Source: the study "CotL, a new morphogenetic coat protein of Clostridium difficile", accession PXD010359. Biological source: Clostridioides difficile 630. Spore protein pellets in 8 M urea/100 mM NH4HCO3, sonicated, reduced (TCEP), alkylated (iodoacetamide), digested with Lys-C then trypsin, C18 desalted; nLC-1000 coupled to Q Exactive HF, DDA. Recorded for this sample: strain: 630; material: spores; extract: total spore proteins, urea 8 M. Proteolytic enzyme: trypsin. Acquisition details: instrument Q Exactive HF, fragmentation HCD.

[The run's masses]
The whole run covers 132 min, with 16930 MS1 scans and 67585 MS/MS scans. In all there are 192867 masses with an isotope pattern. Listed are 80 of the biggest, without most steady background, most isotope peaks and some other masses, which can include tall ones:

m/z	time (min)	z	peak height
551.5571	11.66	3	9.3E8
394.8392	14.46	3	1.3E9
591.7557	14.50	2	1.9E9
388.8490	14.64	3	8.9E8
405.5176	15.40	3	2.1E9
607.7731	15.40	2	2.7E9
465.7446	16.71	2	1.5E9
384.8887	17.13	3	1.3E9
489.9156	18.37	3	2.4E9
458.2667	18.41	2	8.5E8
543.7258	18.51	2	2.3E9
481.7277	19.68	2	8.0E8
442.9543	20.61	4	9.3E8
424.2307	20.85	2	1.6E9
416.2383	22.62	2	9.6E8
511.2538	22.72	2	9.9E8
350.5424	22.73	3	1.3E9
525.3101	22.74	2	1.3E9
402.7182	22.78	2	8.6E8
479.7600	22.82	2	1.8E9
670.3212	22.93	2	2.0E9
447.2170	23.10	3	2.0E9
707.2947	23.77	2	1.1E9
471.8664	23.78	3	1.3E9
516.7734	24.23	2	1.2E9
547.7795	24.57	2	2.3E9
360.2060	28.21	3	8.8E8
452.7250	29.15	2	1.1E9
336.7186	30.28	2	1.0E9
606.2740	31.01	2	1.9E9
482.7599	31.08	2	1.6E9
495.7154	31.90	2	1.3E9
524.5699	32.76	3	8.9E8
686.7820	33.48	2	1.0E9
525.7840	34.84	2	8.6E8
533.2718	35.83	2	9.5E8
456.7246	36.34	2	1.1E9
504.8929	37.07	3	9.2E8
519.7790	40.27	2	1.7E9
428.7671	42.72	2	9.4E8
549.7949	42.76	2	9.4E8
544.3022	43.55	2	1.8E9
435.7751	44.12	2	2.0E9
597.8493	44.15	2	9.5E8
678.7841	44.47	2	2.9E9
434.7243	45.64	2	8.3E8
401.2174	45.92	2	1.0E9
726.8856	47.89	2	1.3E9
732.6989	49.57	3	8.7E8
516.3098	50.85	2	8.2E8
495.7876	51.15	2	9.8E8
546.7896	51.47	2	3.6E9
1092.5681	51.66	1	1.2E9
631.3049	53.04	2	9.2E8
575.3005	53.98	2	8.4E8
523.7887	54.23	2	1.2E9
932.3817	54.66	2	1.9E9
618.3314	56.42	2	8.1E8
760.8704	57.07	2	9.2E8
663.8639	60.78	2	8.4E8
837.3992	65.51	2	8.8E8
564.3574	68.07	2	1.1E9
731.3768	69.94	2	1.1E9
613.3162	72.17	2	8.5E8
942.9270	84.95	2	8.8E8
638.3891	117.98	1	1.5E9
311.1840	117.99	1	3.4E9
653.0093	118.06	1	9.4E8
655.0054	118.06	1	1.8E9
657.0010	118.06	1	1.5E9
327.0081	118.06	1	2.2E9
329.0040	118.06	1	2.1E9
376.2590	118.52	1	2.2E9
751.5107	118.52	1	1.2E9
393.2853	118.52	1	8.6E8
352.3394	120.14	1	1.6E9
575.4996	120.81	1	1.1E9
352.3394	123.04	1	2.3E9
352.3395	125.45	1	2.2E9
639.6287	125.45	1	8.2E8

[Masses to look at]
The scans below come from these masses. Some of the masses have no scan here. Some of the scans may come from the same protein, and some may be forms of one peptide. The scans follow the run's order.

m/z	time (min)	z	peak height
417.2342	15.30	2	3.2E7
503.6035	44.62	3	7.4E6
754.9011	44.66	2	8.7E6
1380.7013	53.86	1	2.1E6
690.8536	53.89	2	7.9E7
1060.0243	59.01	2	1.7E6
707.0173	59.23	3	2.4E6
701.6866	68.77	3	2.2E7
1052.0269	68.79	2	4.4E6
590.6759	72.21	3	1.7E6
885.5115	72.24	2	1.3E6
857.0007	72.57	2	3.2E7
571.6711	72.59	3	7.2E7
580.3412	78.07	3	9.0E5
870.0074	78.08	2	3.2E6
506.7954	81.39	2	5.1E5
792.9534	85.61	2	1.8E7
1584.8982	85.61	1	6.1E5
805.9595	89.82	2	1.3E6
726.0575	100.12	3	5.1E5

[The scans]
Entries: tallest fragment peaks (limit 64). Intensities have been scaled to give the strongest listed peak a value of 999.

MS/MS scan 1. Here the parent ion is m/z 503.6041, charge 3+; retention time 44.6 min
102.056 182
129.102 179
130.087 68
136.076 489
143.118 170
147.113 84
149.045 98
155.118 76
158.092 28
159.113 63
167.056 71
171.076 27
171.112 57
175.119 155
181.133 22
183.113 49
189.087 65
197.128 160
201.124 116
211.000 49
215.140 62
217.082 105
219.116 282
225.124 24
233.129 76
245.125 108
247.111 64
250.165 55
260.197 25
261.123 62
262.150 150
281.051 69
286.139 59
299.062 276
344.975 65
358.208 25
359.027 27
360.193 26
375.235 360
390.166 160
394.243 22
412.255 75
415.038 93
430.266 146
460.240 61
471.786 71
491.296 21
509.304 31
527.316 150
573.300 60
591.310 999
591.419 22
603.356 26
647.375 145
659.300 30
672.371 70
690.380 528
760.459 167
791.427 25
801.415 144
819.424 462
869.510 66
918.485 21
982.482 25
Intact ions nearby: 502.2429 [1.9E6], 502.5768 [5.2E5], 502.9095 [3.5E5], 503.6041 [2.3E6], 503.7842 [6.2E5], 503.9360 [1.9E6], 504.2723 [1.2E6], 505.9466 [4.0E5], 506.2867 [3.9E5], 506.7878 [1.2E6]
Plausible peptides:
  KISTPYEVSEISR [firm]
Ion assignments: 102.056 (imm. E) | 136.076 (imm. Y) | 158.092 (y1-NH3+) | 171.076 (internal-ST-H2O) | 175.119 (y1+) | 183.113 (internal-IS-H2O) | 189.087 (internal-ST) | 201.124 (internal-IS) | 217.082 (internal-SE) | 233.129 (internal-PY-CO) | 245.125 (y2-NH3+) | 261.123 (internal-PY) | 262.150 (y2+) | 286.139 (internal-STP) | 358.208 (y3-NH3+) | 375.235 (y3+) | 390.166 (internal-PYE) | 412.255 (b4-H2O+) | 430.266 (b4+) | 509.304 (b5-H2O+) | 527.316 (b5+) | 573.300 (y5-H2O+) | 591.310 (y5+) | 672.371 (b6-H2O+) | 690.380 (b6+) | 791.427 (a7+) | 801.415 (b7-H2O+) | 819.424 (b7+) | 918.485 (b8+) | 982.482 (y8+)

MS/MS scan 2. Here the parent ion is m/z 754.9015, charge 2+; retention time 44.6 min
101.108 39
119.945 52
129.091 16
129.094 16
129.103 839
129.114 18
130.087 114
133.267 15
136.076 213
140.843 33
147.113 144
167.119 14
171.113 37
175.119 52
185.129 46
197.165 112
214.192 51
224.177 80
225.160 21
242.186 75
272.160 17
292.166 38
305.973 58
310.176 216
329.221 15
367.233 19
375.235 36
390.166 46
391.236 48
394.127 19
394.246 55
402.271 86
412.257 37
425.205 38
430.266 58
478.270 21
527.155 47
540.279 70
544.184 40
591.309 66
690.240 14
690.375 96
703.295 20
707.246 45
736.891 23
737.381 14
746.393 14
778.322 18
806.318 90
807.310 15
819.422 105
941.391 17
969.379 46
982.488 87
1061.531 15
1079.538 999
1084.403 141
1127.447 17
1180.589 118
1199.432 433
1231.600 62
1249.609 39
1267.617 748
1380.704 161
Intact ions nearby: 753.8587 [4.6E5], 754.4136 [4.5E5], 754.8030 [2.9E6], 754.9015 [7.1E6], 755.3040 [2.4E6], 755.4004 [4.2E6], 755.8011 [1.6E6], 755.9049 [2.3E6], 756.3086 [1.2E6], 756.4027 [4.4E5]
Same neutral mass as scan 1, in a different charge state and at about the same time. Recurring here: scan 1's b4+, b6+, b7+, y1+, y3+, y5+ and y8+.
Plausible peptides:
  KISTPYEVSEISR [firm]
Ion assignments: 101.108 (a1+) | 129.114 (imm. R) | 136.076 (imm. Y) | 175.119 (y1+) | 214.192 (a2+) | 224.177 (b2-H2O+) | 225.160 (b2-NH3+) | 242.186 (b2+) | 329.221 (b3+) | 375.235 (y3+) | 390.166 (internal-PYE) | 402.271 (a4+) | 412.257 (b4-H2O+) | 430.266 (b4+) | 540.279 (y9++) | 591.309 (y5+) | 690.375 (b6+) | 746.393 (p-NH3++) | 819.422 (b7+) | 982.488 (y8+) | 1061.531 (y9-H2O+) | 1079.538 (y9+) | 1180.589 (y10+) | 1249.609 (y11-H2O+) | 1267.617 (y11+) | 1380.704 (y12+)

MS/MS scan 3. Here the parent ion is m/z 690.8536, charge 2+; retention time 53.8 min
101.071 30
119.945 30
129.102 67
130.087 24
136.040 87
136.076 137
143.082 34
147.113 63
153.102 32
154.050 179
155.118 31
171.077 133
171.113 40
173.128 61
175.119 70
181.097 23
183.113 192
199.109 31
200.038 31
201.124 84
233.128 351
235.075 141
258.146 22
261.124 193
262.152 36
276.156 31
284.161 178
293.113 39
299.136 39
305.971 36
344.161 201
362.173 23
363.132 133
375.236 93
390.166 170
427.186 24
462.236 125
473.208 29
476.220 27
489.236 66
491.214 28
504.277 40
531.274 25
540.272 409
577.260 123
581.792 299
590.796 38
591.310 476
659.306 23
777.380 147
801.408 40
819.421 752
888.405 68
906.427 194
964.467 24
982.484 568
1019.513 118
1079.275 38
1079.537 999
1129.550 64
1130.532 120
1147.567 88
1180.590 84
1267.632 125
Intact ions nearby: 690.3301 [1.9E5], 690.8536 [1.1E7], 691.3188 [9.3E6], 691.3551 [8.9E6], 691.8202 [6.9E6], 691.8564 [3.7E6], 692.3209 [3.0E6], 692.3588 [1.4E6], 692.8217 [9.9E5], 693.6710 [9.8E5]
Relative to scan 2, the neutral mass is about 128.10 Da lighter. Shared peaks include scan 2's y1+, y3+, y5+, y8+, y9+, y9++ and y10+. Shifted by that mass: that scan's b3+ to 201.124 (b2+ here).
Plausible peptides:
  ISTPYEVSEISR [firm]
Ion assignments: 136.076 (imm. Y) | 171.113 (internal-TP-CO) | 173.128 (a2+) | 175.119 (y1+) | 181.097 (internal-TP-H2O) | 183.113 (b2-H2O+) | 199.109 (internal-TP) | 201.124 (b2+) | 233.128 (internal-PY-CO) | 261.124 (internal-PY) | 262.152 (y2+) | 284.161 (b3-H2O+) | 293.113 (internal-YE) | 344.161 (internal-TPY-H2O) | 362.173 (internal-TPY) | 375.236 (y3+) | 390.166 (internal-PYE) | 489.236 (internal-PYEV) | 491.214 (internal-TPYE) | 504.277 (y4+) | 540.272 (y9++) | 581.792 (y10-H2O++) | 590.796 (y10++) | 591.310 (y5+) | 801.408 (y7-H2O+) | 819.421 (y7+) | 964.467 (y8-H2O+) | 982.484 (y8+) | 1079.537 (y9+) | 1180.590 (y10+)
Another precursor seems to contribute: SM(+15.99)QLESIDWEK, 2+, precursor 691.32. Ions: 147.113 (y1+) | 235.075 (b2+) | 276.156 (y2+) | 363.132 (b3+) | 462.236 (y3+) | 476.220 (b4+) | 577.260 (y4+) | 777.380 (y6+) | 906.427 (y7+) | 1147.567 (y9+)

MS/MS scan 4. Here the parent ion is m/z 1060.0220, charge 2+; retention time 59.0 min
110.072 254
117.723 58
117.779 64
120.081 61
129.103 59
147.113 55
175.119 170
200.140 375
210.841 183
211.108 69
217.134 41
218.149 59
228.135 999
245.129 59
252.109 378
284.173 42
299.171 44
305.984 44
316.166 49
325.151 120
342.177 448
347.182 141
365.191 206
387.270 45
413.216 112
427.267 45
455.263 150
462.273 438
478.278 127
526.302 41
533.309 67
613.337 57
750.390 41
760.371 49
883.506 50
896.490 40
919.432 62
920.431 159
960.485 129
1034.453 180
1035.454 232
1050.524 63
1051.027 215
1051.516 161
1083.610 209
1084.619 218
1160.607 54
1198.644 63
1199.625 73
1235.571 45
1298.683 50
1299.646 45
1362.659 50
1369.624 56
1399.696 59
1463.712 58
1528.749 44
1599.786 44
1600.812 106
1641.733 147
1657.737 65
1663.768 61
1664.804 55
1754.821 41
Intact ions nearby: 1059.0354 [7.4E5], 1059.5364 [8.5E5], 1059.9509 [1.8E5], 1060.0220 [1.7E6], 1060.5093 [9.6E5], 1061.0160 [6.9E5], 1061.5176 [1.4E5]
Plausible peptides:
  NLNIAETSDTVSIM(+15.99)TVEHK picked at isotope +1 [firm]
Ion assignments: 110.072 (imm. H) | 129.103 (y1-H2O+) | 147.113 (y1+) | 200.140 (a2+) | 211.108 (b2-NH3+) | 228.135 (b2+) | 284.173 (y2+) | 299.171 (internal-NIA) | 325.151 (b3-NH3+) | 342.177 (b3+) | 413.216 (y3+) | 427.267 (a4+) | 455.263 (b4+) | 526.302 (b5+) | 613.337 (y5+) | 760.371 (y6+) | 896.490 (y8-CH4SO+) | 960.485 (y8+) | 1050.524 (p-H2O++) | 1051.027 (p-NH3++) | 1160.607 (y10+) | 1362.659 (y12+) | 1463.712 (y13+) | 1528.749 (y14-CH4SO+) | 1599.786 (y15-CH4SO+) | 1663.768 (y15+)

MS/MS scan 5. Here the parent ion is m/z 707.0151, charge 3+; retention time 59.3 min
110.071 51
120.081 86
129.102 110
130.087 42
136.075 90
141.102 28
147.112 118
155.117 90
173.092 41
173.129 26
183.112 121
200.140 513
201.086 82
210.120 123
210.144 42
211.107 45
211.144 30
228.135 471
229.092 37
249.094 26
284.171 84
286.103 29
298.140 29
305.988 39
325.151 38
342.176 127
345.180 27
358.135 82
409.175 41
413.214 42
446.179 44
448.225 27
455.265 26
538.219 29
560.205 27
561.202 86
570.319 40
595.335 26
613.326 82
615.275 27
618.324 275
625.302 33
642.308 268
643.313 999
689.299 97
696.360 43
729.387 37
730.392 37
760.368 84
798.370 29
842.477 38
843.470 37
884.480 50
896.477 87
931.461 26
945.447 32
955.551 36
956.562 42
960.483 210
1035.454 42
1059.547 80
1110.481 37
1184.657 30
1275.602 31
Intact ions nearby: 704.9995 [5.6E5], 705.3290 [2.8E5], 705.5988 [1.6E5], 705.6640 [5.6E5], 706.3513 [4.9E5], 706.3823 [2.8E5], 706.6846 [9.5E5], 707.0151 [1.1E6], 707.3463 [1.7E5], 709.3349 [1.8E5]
Plausible peptides:
  NLNIAETSDTVSIM(+15.99)TVEHK picked at isotope +1 [firm]
Ion assignments: 110.071 (imm. H) | 129.102 (y1-H2O+) | 130.087 (y1-NH3+) | 147.112 (y1+) | 200.140 (a2+) | 210.120 (b2-H2O+) | 211.107 (b2-NH3+) | 228.135 (b2+) | 284.171 (y2+) | 325.151 (b3-NH3+) | 342.176 (b3+) | 413.214 (y3+) | 455.265 (b4+) | 613.326 (y5+) | 760.368 (y6+) | 896.477 (y8-CH4SO+) | 960.483 (y8+) | 1059.547 (y9+) | 1275.602 (y11+)

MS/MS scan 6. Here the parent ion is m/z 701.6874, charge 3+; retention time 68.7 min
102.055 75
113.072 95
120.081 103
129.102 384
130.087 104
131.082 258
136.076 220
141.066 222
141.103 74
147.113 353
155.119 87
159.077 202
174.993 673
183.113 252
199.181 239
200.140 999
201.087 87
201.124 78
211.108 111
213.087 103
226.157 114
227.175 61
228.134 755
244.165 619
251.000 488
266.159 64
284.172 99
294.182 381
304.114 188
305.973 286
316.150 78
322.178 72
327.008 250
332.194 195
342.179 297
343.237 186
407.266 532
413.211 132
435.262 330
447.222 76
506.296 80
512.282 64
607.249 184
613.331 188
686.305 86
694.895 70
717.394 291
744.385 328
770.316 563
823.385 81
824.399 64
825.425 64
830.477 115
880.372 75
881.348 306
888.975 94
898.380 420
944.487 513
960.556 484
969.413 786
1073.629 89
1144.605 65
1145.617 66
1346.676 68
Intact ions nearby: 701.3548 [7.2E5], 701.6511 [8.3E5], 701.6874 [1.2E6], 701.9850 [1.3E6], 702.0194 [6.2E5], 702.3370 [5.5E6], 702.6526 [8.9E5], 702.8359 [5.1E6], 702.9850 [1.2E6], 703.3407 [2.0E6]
Plausible peptides:
  NLNIAETSDTVSIMTVEHK picked at isotope +1 [firm]
Ion assignments: 102.055 (imm. E) | 129.102 (y1-H2O+) | 130.087 (y1-NH3+) | 147.113 (y1+) | 200.140 (a2+) | 211.108 (b2-NH3+) | 228.134 (b2+) | 266.159 (y2-H2O+) | 284.172 (y2+) | 304.114 (internal-TSD) | 316.150 (internal-DTV) | 342.179 (b3+) | 413.211 (y3+) | 512.282 (y4+) | 613.331 (y5+) | 824.399 (y15++) | 944.487 (y8+) | 1144.605 (y10+) | 1145.617 (y10+ isotope) | 1346.676 (y12+)

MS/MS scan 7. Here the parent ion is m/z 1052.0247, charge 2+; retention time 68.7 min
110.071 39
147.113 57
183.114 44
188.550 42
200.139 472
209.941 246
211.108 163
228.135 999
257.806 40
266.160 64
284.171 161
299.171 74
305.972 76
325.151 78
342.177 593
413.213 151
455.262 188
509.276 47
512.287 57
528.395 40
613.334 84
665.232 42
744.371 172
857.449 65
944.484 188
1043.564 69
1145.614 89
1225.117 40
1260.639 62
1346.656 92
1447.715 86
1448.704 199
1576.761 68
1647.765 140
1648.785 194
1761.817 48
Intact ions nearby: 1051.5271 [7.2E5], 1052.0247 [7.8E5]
Plausible peptides:
  NLNIAETSDTVSIMTVEHK picked at isotope +1 [firm]
Ion assignments: 110.071 (imm. H) | 147.113 (y1+) | 200.139 (a2+) | 211.108 (b2-NH3+) | 228.135 (b2+) | 266.160 (y2-H2O+) | 284.171 (y2+) | 299.171 (internal-NIA) | 325.151 (b3-NH3+) | 342.177 (b3+) | 413.213 (y3+) | 455.262 (b4+) | 509.276 (b5-NH3+) | 512.287 (y4+) | 613.334 (y5+) | 744.371 (y6+) | 857.449 (y7+) | 944.484 (y8+) | 1043.564 (y9+) | 1346.656 (y12+) | 1447.715 (y13+) | 1576.761 (y14+) | 1647.765 (y15+)

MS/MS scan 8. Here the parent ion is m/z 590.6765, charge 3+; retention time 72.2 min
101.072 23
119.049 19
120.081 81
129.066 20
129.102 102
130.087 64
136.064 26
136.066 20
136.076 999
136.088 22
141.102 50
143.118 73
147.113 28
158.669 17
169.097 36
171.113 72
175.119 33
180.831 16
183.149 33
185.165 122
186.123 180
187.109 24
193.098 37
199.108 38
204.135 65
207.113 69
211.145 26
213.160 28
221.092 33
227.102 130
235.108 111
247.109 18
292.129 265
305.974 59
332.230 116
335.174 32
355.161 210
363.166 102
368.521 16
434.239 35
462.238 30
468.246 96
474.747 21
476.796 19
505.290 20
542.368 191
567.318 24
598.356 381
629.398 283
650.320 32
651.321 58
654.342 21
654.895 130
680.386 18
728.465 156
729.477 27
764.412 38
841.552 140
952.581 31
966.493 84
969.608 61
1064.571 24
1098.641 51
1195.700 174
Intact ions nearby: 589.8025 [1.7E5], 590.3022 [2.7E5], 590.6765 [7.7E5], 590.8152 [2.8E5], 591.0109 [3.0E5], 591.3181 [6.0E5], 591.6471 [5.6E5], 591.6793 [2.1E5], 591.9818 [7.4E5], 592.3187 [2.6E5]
Plausible peptides:
  AGYAVLPEQLVSPIK(+57.02)K [fair]
  AGYAVLPEQLVSPIKK(+57.02) [speculative]
The site of the modification is ambiguous.
Ion assignments under the best match: 101.072 (a2+) | 129.066 (b2+) | 129.102 (y1-H2O+) | 130.087 (y1-NH3+) | 136.076 (imm. Y) | 143.118 (internal-AV-CO) | 147.113 (y1+) | 169.097 (internal-VS-H2O) | 171.113 (internal-AV) | 183.149 (internal-LP-CO) | 185.165 (internal-VL-CO) | 187.109 (internal-VS) | 193.098 (internal-GY-CO) | 199.108 (internal-PE-CO) | 207.113 (internal-YA-CO) | 211.145 (internal-LP) | 213.160 (internal-VL) | 221.092 (internal-GY) | 227.102 (internal-PE) | 235.108 (internal-YA) | 292.129 (b3+) | 332.230 (y2+) | 335.174 (a4+) | 355.161 (internal-PEQ) | 363.166 (b4+) | 434.239 (a5+) | 462.238 (b5+) | 468.246 (internal-LPEQ) | 476.796 (y8-NH3++) | 542.368 (y4+) | 567.318 (internal-PEQLV) | 598.356 (y10++) | 629.398 (y5+) | 654.342 (internal-PEQLVS) | 654.895 (y11++) | 728.465 (y6+) | 841.552 (y7+) | 952.581 (y8-NH3+) | 969.608 (y8+) | 1098.641 (y9+) | 1195.700 (y10+)

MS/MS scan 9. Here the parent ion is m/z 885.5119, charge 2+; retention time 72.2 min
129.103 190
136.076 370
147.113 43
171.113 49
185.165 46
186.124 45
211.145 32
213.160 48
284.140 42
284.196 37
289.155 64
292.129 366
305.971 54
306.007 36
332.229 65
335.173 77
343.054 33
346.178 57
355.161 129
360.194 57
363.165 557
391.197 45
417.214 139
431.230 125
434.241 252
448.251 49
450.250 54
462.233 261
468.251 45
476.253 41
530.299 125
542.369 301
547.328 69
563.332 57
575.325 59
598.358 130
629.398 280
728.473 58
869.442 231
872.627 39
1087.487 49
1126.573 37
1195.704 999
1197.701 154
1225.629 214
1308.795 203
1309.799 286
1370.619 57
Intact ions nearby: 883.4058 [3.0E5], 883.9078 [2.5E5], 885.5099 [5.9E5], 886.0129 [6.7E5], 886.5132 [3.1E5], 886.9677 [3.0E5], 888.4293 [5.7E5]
Plausible peptides:
  AGYAVLPEQLVSPIK(+57.02)K [good]
Ion assignments: 129.103 (y1-H2O+) | 136.076 (imm. Y) | 147.113 (y1+) | 171.113 (internal-AV) | 185.165 (internal-VL-CO) | 211.145 (internal-LP) | 213.160 (internal-VL) | 284.196 (internal-AVL) | 292.129 (b3+) | 332.229 (y2+) | 335.173 (a4+) | 355.161 (internal-PEQ) | 363.165 (b4+) | 391.197 (internal-GYAV) | 434.241 (a5+) | 462.233 (b5+) | 542.369 (y4+) | 547.328 (a6+) | 575.325 (b6+) | 598.358 (y10++) | 629.398 (y5+) | 728.473 (y6+) | 1195.704 (y10+) | 1308.795 (y11+) | 1309.799 (y11+ isotope)

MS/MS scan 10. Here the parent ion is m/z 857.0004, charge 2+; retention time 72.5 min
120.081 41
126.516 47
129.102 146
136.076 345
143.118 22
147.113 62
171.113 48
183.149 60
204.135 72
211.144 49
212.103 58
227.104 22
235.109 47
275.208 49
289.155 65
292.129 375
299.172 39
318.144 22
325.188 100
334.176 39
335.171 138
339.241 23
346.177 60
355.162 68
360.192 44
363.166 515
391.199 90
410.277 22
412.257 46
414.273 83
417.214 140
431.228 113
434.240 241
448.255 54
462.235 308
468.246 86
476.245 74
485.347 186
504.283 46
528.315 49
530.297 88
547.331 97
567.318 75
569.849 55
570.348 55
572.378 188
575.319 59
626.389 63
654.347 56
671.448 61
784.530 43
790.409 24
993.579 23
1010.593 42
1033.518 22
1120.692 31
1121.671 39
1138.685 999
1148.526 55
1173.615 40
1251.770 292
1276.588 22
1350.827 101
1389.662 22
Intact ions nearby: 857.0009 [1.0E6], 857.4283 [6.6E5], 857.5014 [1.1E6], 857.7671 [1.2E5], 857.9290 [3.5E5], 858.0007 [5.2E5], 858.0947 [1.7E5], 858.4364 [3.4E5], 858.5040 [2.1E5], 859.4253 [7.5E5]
Relative to scan 9, the neutral mass is about 57.02 Da lighter. Recurring here: that scan's b3+, b4+, b5+, b6+ and y1+. Shifted by that mass: scan 9's y2+ to 275.208, y4+ to 485.347, y5+ to 572.378, y6+ to 671.448, y10+ to 1138.685.
Plausible peptides:
  AGYAVLPEQLVSPIKK [firm]
Ion assignments: 129.102 (y1-H2O+) | 136.076 (imm. Y) | 143.118 (internal-AV-CO) | 147.113 (y1+) | 171.113 (internal-AV) | 183.149 (internal-LP-CO) | 211.144 (internal-LP) | 227.104 (internal-PE) | 235.109 (internal-YA) | 275.208 (y2+) | 292.129 (b3+) | 334.176 (internal-YAV) | 335.171 (a4+) | 339.241 (internal-PIK) | 355.162 (internal-PEQ) | 363.166 (b4+) | 391.199 (internal-GYAV) | 434.240 (a5+) | 462.235 (b5+) | 468.246 (internal-LPEQ) | 485.347 (y4+) | 567.318 (internal-PEQLV) | 569.849 (y10++) | 570.348 (y10++ isotope) | 572.378 (y5+) | 575.319 (b6+) | 626.389 (y11++) | 654.347 (internal-PEQLVS) | 671.448 (y6+) | 784.530 (y7+) | 1138.685 (y10+) | 1251.770 (y11+) | 1350.827 (y12+)

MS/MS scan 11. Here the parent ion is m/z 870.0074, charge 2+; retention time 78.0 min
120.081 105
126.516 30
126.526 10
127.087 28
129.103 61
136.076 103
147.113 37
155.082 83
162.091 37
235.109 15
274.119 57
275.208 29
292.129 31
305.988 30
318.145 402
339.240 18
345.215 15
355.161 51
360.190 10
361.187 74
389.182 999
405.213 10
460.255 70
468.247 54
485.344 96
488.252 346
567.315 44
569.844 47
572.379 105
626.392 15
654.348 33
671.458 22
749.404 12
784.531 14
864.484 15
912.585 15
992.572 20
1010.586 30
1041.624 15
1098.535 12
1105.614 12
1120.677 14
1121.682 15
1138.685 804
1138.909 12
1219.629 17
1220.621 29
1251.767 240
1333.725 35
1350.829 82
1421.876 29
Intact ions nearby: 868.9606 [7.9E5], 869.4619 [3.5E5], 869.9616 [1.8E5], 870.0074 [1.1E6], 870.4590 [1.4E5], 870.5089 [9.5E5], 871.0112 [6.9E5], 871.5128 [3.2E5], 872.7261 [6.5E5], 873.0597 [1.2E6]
Compared with scan 10, the neutral mass is about 26.01 Da heavier. Recurring here: that scan's y4+, y5+, y7+, y10+, y10++, y11+, y11++ and y12+. Shifted by that mass: scan 10's b3+ to 318.145, b4+ to 389.182, b5+ to 488.252.
Plausible peptides:
  (+26.02)-AGYAVLPEQLVSPIKK [good]
Ion assignments: 127.087 (a2+) | 129.103 (y1-H2O+) | 136.076 (imm. Y) | 147.113 (y1+) | 155.082 (b2+) | 235.109 (internal-YA) | 275.208 (y2+) | 292.129 (internal-GYA) | 318.145 (b3+) | 339.240 (internal-PIK) | 355.161 (internal-PEQ) | 361.187 (a4+) | 389.182 (b4+) | 460.255 (a5+) | 468.247 (internal-LPEQ) | 485.344 (y4+) | 488.252 (b5+) | 567.315 (internal-PEQLV) | 569.844 (y10++) | 572.379 (y5+) | 626.392 (y11++) | 654.348 (internal-PEQLVS) | 784.531 (y7+) | 912.585 (y8+) | 1041.624 (y9+) | 1120.677 (y10-H2O+) | 1121.682 (y10-H2O+ isotope) | 1138.685 (y10+) | 1251.767 (y11+) | 1333.725 (b13-H2O+) | 1350.829 (y12+) | 1421.876 (y13+)

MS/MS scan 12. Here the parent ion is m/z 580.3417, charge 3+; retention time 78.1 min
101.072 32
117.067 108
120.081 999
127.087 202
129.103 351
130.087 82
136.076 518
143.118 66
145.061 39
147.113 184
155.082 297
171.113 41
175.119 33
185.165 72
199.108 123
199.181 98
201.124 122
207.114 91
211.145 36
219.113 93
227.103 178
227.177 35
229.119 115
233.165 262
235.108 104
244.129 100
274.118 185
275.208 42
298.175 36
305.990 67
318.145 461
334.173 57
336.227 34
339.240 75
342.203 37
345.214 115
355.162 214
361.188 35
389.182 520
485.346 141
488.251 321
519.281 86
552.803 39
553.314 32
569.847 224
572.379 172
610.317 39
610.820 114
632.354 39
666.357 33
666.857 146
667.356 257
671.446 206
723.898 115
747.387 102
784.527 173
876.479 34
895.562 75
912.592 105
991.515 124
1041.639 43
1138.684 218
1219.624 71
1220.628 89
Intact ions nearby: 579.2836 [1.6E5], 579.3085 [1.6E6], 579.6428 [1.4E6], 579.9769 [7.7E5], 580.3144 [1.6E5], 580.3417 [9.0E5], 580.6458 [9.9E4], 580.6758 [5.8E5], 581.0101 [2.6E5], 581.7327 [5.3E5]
Same neutral mass as scan 11, at another charge and at about the same time. Recurring here: scan 11's y2+, y4+, y5+, y7+, y8+, y9+, y10+ and y10++.
Plausible peptides:
  (+26.02)-AGYAVLPEQLVSPIKK [good]
Ion assignments: 101.072 (imm. Q) | 127.087 (a2+) | 129.103 (y1-H2O+) | 130.087 (y1-NH3+) | 136.076 (imm. Y) | 143.118 (internal-AV-CO) | 147.113 (y1+) | 155.082 (b2+) | 171.113 (internal-AV) | 199.108 (internal-PE-CO) | 207.114 (internal-YA-CO) | 211.145 (internal-LP) | 227.103 (internal-PE) | 235.108 (internal-YA) | 275.208 (y2+) | 298.175 (internal-SPI) | 318.145 (b3+) | 336.227 (y6++) | 339.240 (internal-PIK) | 355.162 (internal-PEQ) | 361.188 (a4+) | 389.182 (b4+) | 485.346 (y4+) | 488.251 (b5+) | 569.847 (y10++) | 572.379 (y5+) | 671.446 (y6+) | 784.527 (y7+) | 895.562 (y8-NH3+) | 912.592 (y8+) | 1041.639 (y9+) | 1138.684 (y10+)

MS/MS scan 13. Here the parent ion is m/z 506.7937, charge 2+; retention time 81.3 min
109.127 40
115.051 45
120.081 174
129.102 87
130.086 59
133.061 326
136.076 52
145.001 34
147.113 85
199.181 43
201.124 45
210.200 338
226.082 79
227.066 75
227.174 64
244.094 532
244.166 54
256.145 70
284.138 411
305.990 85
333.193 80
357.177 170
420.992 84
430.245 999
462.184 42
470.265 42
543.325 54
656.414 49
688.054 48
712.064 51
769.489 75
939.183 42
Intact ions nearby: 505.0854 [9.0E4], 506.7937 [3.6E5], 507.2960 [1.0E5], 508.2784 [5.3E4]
Plausible peptides:
  N(+0.98)QLLIPWK [fair]
  NQ(+0.98)LLIPWK [speculative]
The site of the modification is ambiguous.
Ion assignments under the best match: 129.102 (y1-H2O+) | 130.086 (y1-NH3+) | 147.113 (y1+) | 199.181 (internal-LL-CO) | 226.082 (b2-H2O+) | 227.066 (b2-NH3+) | 227.174 (internal-LL) | 244.094 (b2+) | 256.145 (internal-PW-CO) | 284.138 (internal-PW) | 333.193 (y2+) | 357.177 (b3+) | 430.245 (y3+) | 470.265 (b4+) | 543.325 (y4+) | 656.414 (y5+) | 769.489 (y6+)

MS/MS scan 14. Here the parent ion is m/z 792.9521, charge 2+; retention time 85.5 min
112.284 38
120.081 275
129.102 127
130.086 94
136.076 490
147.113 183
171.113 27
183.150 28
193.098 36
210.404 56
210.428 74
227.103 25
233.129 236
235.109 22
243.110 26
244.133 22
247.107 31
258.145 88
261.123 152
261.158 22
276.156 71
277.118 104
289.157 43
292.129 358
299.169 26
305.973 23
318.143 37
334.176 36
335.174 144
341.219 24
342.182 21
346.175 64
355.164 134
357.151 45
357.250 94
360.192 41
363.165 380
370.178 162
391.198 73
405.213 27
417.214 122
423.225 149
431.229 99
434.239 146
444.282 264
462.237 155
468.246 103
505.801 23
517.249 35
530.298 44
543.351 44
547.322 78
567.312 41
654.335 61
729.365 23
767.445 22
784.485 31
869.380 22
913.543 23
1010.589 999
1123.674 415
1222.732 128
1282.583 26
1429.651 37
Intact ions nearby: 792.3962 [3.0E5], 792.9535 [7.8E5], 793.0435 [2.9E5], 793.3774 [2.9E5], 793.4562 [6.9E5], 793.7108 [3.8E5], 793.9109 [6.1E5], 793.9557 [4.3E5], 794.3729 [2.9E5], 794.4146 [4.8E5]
Against scan 10, the neutral mass is about 128.10 Da lighter. Shared peaks include that scan's b3+, b4+, b5+ and y1+. Moved by the same mass, divided by the ion's charge: that scan's y4+ to 357.250 (y3+ here), y5+ to 444.282 (y4+ here), y6+ to 543.351 (y5+ here), y10+ to 1010.589 (y9+ here), y10++ to 505.801 (y9++ here).
Plausible peptides:
  AGYAVLPEQLVSPIK [firm]
Ion assignments: 129.102 (y1-H2O+) | 130.086 (y1-NH3+) | 136.076 (imm. Y) | 147.113 (y1+) | 171.113 (internal-AV) | 227.103 (internal-PE) | 235.109 (internal-YA) | 292.129 (b3+) | 334.176 (internal-YAV) | 335.174 (a4+) | 341.219 (internal-QLV) | 355.164 (internal-PEQ) | 357.250 (y3+) | 363.165 (b4+) | 391.198 (internal-GYAV) | 434.239 (a5+) | 444.282 (y4+) | 462.237 (b5+) | 468.246 (internal-LPEQ) | 505.801 (y9++) | 543.351 (y5+) | 567.312 (internal-PEQLV) | 913.543 (y8+) | 1010.589 (y9+) | 1123.674 (y10+) | 1222.732 (y11+)

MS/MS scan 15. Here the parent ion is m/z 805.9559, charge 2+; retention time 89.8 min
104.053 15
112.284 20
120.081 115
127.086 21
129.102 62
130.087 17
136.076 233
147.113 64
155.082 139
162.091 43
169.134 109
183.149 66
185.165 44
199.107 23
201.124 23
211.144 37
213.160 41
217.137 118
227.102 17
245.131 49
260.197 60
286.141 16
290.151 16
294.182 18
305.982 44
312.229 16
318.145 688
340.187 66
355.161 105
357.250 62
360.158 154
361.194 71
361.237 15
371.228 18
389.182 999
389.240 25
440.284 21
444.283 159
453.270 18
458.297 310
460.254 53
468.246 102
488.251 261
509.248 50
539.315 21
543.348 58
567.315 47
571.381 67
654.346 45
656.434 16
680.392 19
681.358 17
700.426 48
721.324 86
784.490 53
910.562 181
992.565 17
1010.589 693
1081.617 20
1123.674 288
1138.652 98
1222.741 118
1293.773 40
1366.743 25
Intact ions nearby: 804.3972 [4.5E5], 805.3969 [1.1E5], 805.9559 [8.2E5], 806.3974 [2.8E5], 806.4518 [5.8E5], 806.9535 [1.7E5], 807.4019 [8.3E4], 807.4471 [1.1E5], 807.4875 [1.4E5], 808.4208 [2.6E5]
Against scan 14, the neutral mass is about 26.01 Da heavier. The peaks in common include scan 14's y1+, y3+, y4+, y5+, y9+, y10+ and y11+. Shifted by that mass: that scan's b3+ to 318.145, b4+ to 389.182, b5+ to 488.251.
Plausible peptides:
  (+26.02)-AGYAVLPEQLVSPIK [good]
Ion assignments: 127.086 (a2+) | 129.102 (y1-H2O+) | 130.087 (y1-NH3+) | 136.076 (imm. Y) | 147.113 (y1+) | 155.082 (b2+) | 183.149 (internal-LP-CO) | 185.165 (internal-VL-CO) | 199.107 (internal-PE-CO) | 211.144 (internal-LP) | 213.160 (internal-VL) | 227.102 (internal-PE) | 260.197 (y2+) | 290.151 (a3+) | 318.145 (b3+) | 340.187 (internal-LPE) | 355.161 (internal-PEQ) | 357.250 (y3+) | 389.182 (b4+) | 444.283 (y4+) | 460.254 (a5+) | 468.246 (internal-LPEQ) | 488.251 (b5+) | 543.348 (y5+) | 567.315 (internal-PEQLV) | 654.346 (internal-PEQLVS) | 656.434 (y6+) | 784.490 (y7+) | 1010.589 (y9+) | 1123.674 (y10+) | 1222.741 (y11+) | 1293.773 (y12+)

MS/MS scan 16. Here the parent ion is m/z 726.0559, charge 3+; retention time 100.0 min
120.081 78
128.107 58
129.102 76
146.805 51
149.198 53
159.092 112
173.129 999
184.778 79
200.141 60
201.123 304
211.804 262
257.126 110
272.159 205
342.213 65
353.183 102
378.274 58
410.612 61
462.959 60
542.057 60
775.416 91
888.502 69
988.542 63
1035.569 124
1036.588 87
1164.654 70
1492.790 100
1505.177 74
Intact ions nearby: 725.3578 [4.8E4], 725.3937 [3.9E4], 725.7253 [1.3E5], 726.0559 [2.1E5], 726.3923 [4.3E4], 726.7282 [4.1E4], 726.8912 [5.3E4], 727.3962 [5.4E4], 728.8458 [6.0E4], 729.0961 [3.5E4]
Plausible peptides:
  SIAANLLDDVQFIEELKEK picked at isotope +1 [good]
Ion assignments: 120.081 (imm. F) | 129.102 (y1-H2O+) | 173.129 (a2+) | 201.123 (b2+) | 257.126 (internal-AAN) | 272.159 (b3+) | 775.416 (y6+) | 888.502 (y7+) | 1035.569 (y8+)

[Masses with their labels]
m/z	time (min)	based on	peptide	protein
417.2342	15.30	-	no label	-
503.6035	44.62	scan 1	KISTPYEVSEISR	Pyridoxal phosphate-dependent transferase (Q182I8)
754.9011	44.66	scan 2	KISTPYEVSEISR	Pyridoxal phosphate-dependent transferase (Q182I8)
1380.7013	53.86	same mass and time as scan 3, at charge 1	ISTPYEVSEISR	Pyridoxal phosphate-dependent transferase (Q182I8)
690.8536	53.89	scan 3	ISTPYEVSEISR	Pyridoxal phosphate-dependent transferase (Q182I8)
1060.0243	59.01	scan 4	NLNIAETSDTVSIM(+15.99)TVEHK picked at isotope +1	Pyridoxal phosphate-dependent transferase (Q182I8)
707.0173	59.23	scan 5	NLNIAETSDTVSIM(+15.99)TVEHK picked at isotope +1	Pyridoxal phosphate-dependent transferase (Q182I8)
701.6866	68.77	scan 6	NLNIAETSDTVSIMTVEHK picked at isotope +1	Pyridoxal phosphate-dependent transferase (Q182I8)
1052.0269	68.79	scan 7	NLNIAETSDTVSIMTVEHK picked at isotope +1	Pyridoxal phosphate-dependent transferase (Q182I8)
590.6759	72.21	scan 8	AGYAVLPEQLVSPIK(+57.02)K (uncertain)	Pyridoxal phosphate-dependent transferase (Q182I8), if the peptide is right
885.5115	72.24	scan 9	AGYAVLPEQLVSPIK(+57.02)K	Pyridoxal phosphate-dependent transferase (Q182I8)
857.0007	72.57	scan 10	AGYAVLPEQLVSPIKK	Pyridoxal phosphate-dependent transferase (Q182I8)
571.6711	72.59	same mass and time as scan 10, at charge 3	AGYAVLPEQLVSPIKK	Pyridoxal phosphate-dependent transferase (Q182I8)
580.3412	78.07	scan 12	(+26.02)-AGYAVLPEQLVSPIKK	Pyridoxal phosphate-dependent transferase (Q182I8)
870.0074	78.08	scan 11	(+26.02)-AGYAVLPEQLVSPIKK	Pyridoxal phosphate-dependent transferase (Q182I8)
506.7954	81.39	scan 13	N(+0.98)QLLIPWK (site uncertain)	Pyridoxal phosphate-dependent transferase (Q182I8)
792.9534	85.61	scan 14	AGYAVLPEQLVSPIK	Pyridoxal phosphate-dependent transferase (Q182I8)
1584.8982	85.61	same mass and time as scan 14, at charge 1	AGYAVLPEQLVSPIK	Pyridoxal phosphate-dependent transferase (Q182I8)
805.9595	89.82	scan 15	(+26.02)-AGYAVLPEQLVSPIK	Pyridoxal phosphate-dependent transferase (Q182I8)
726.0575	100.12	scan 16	SIAANLLDDVQFIEELKEK picked at isotope +1	Pyridoxal phosphate-dependent transferase (Q182I8)

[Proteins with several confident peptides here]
- Scans 1, 2, 3, 4, 5, 6, 7, 9, 10, 11, 12, 13, 14, 15 and 16: 7 peptides of Pyridoxal phosphate-dependent transferase (CD630_25020, Q182I8). These scans cover residues 234-280 and 286-312 of its 367 residues. Scan 8 may belong here too.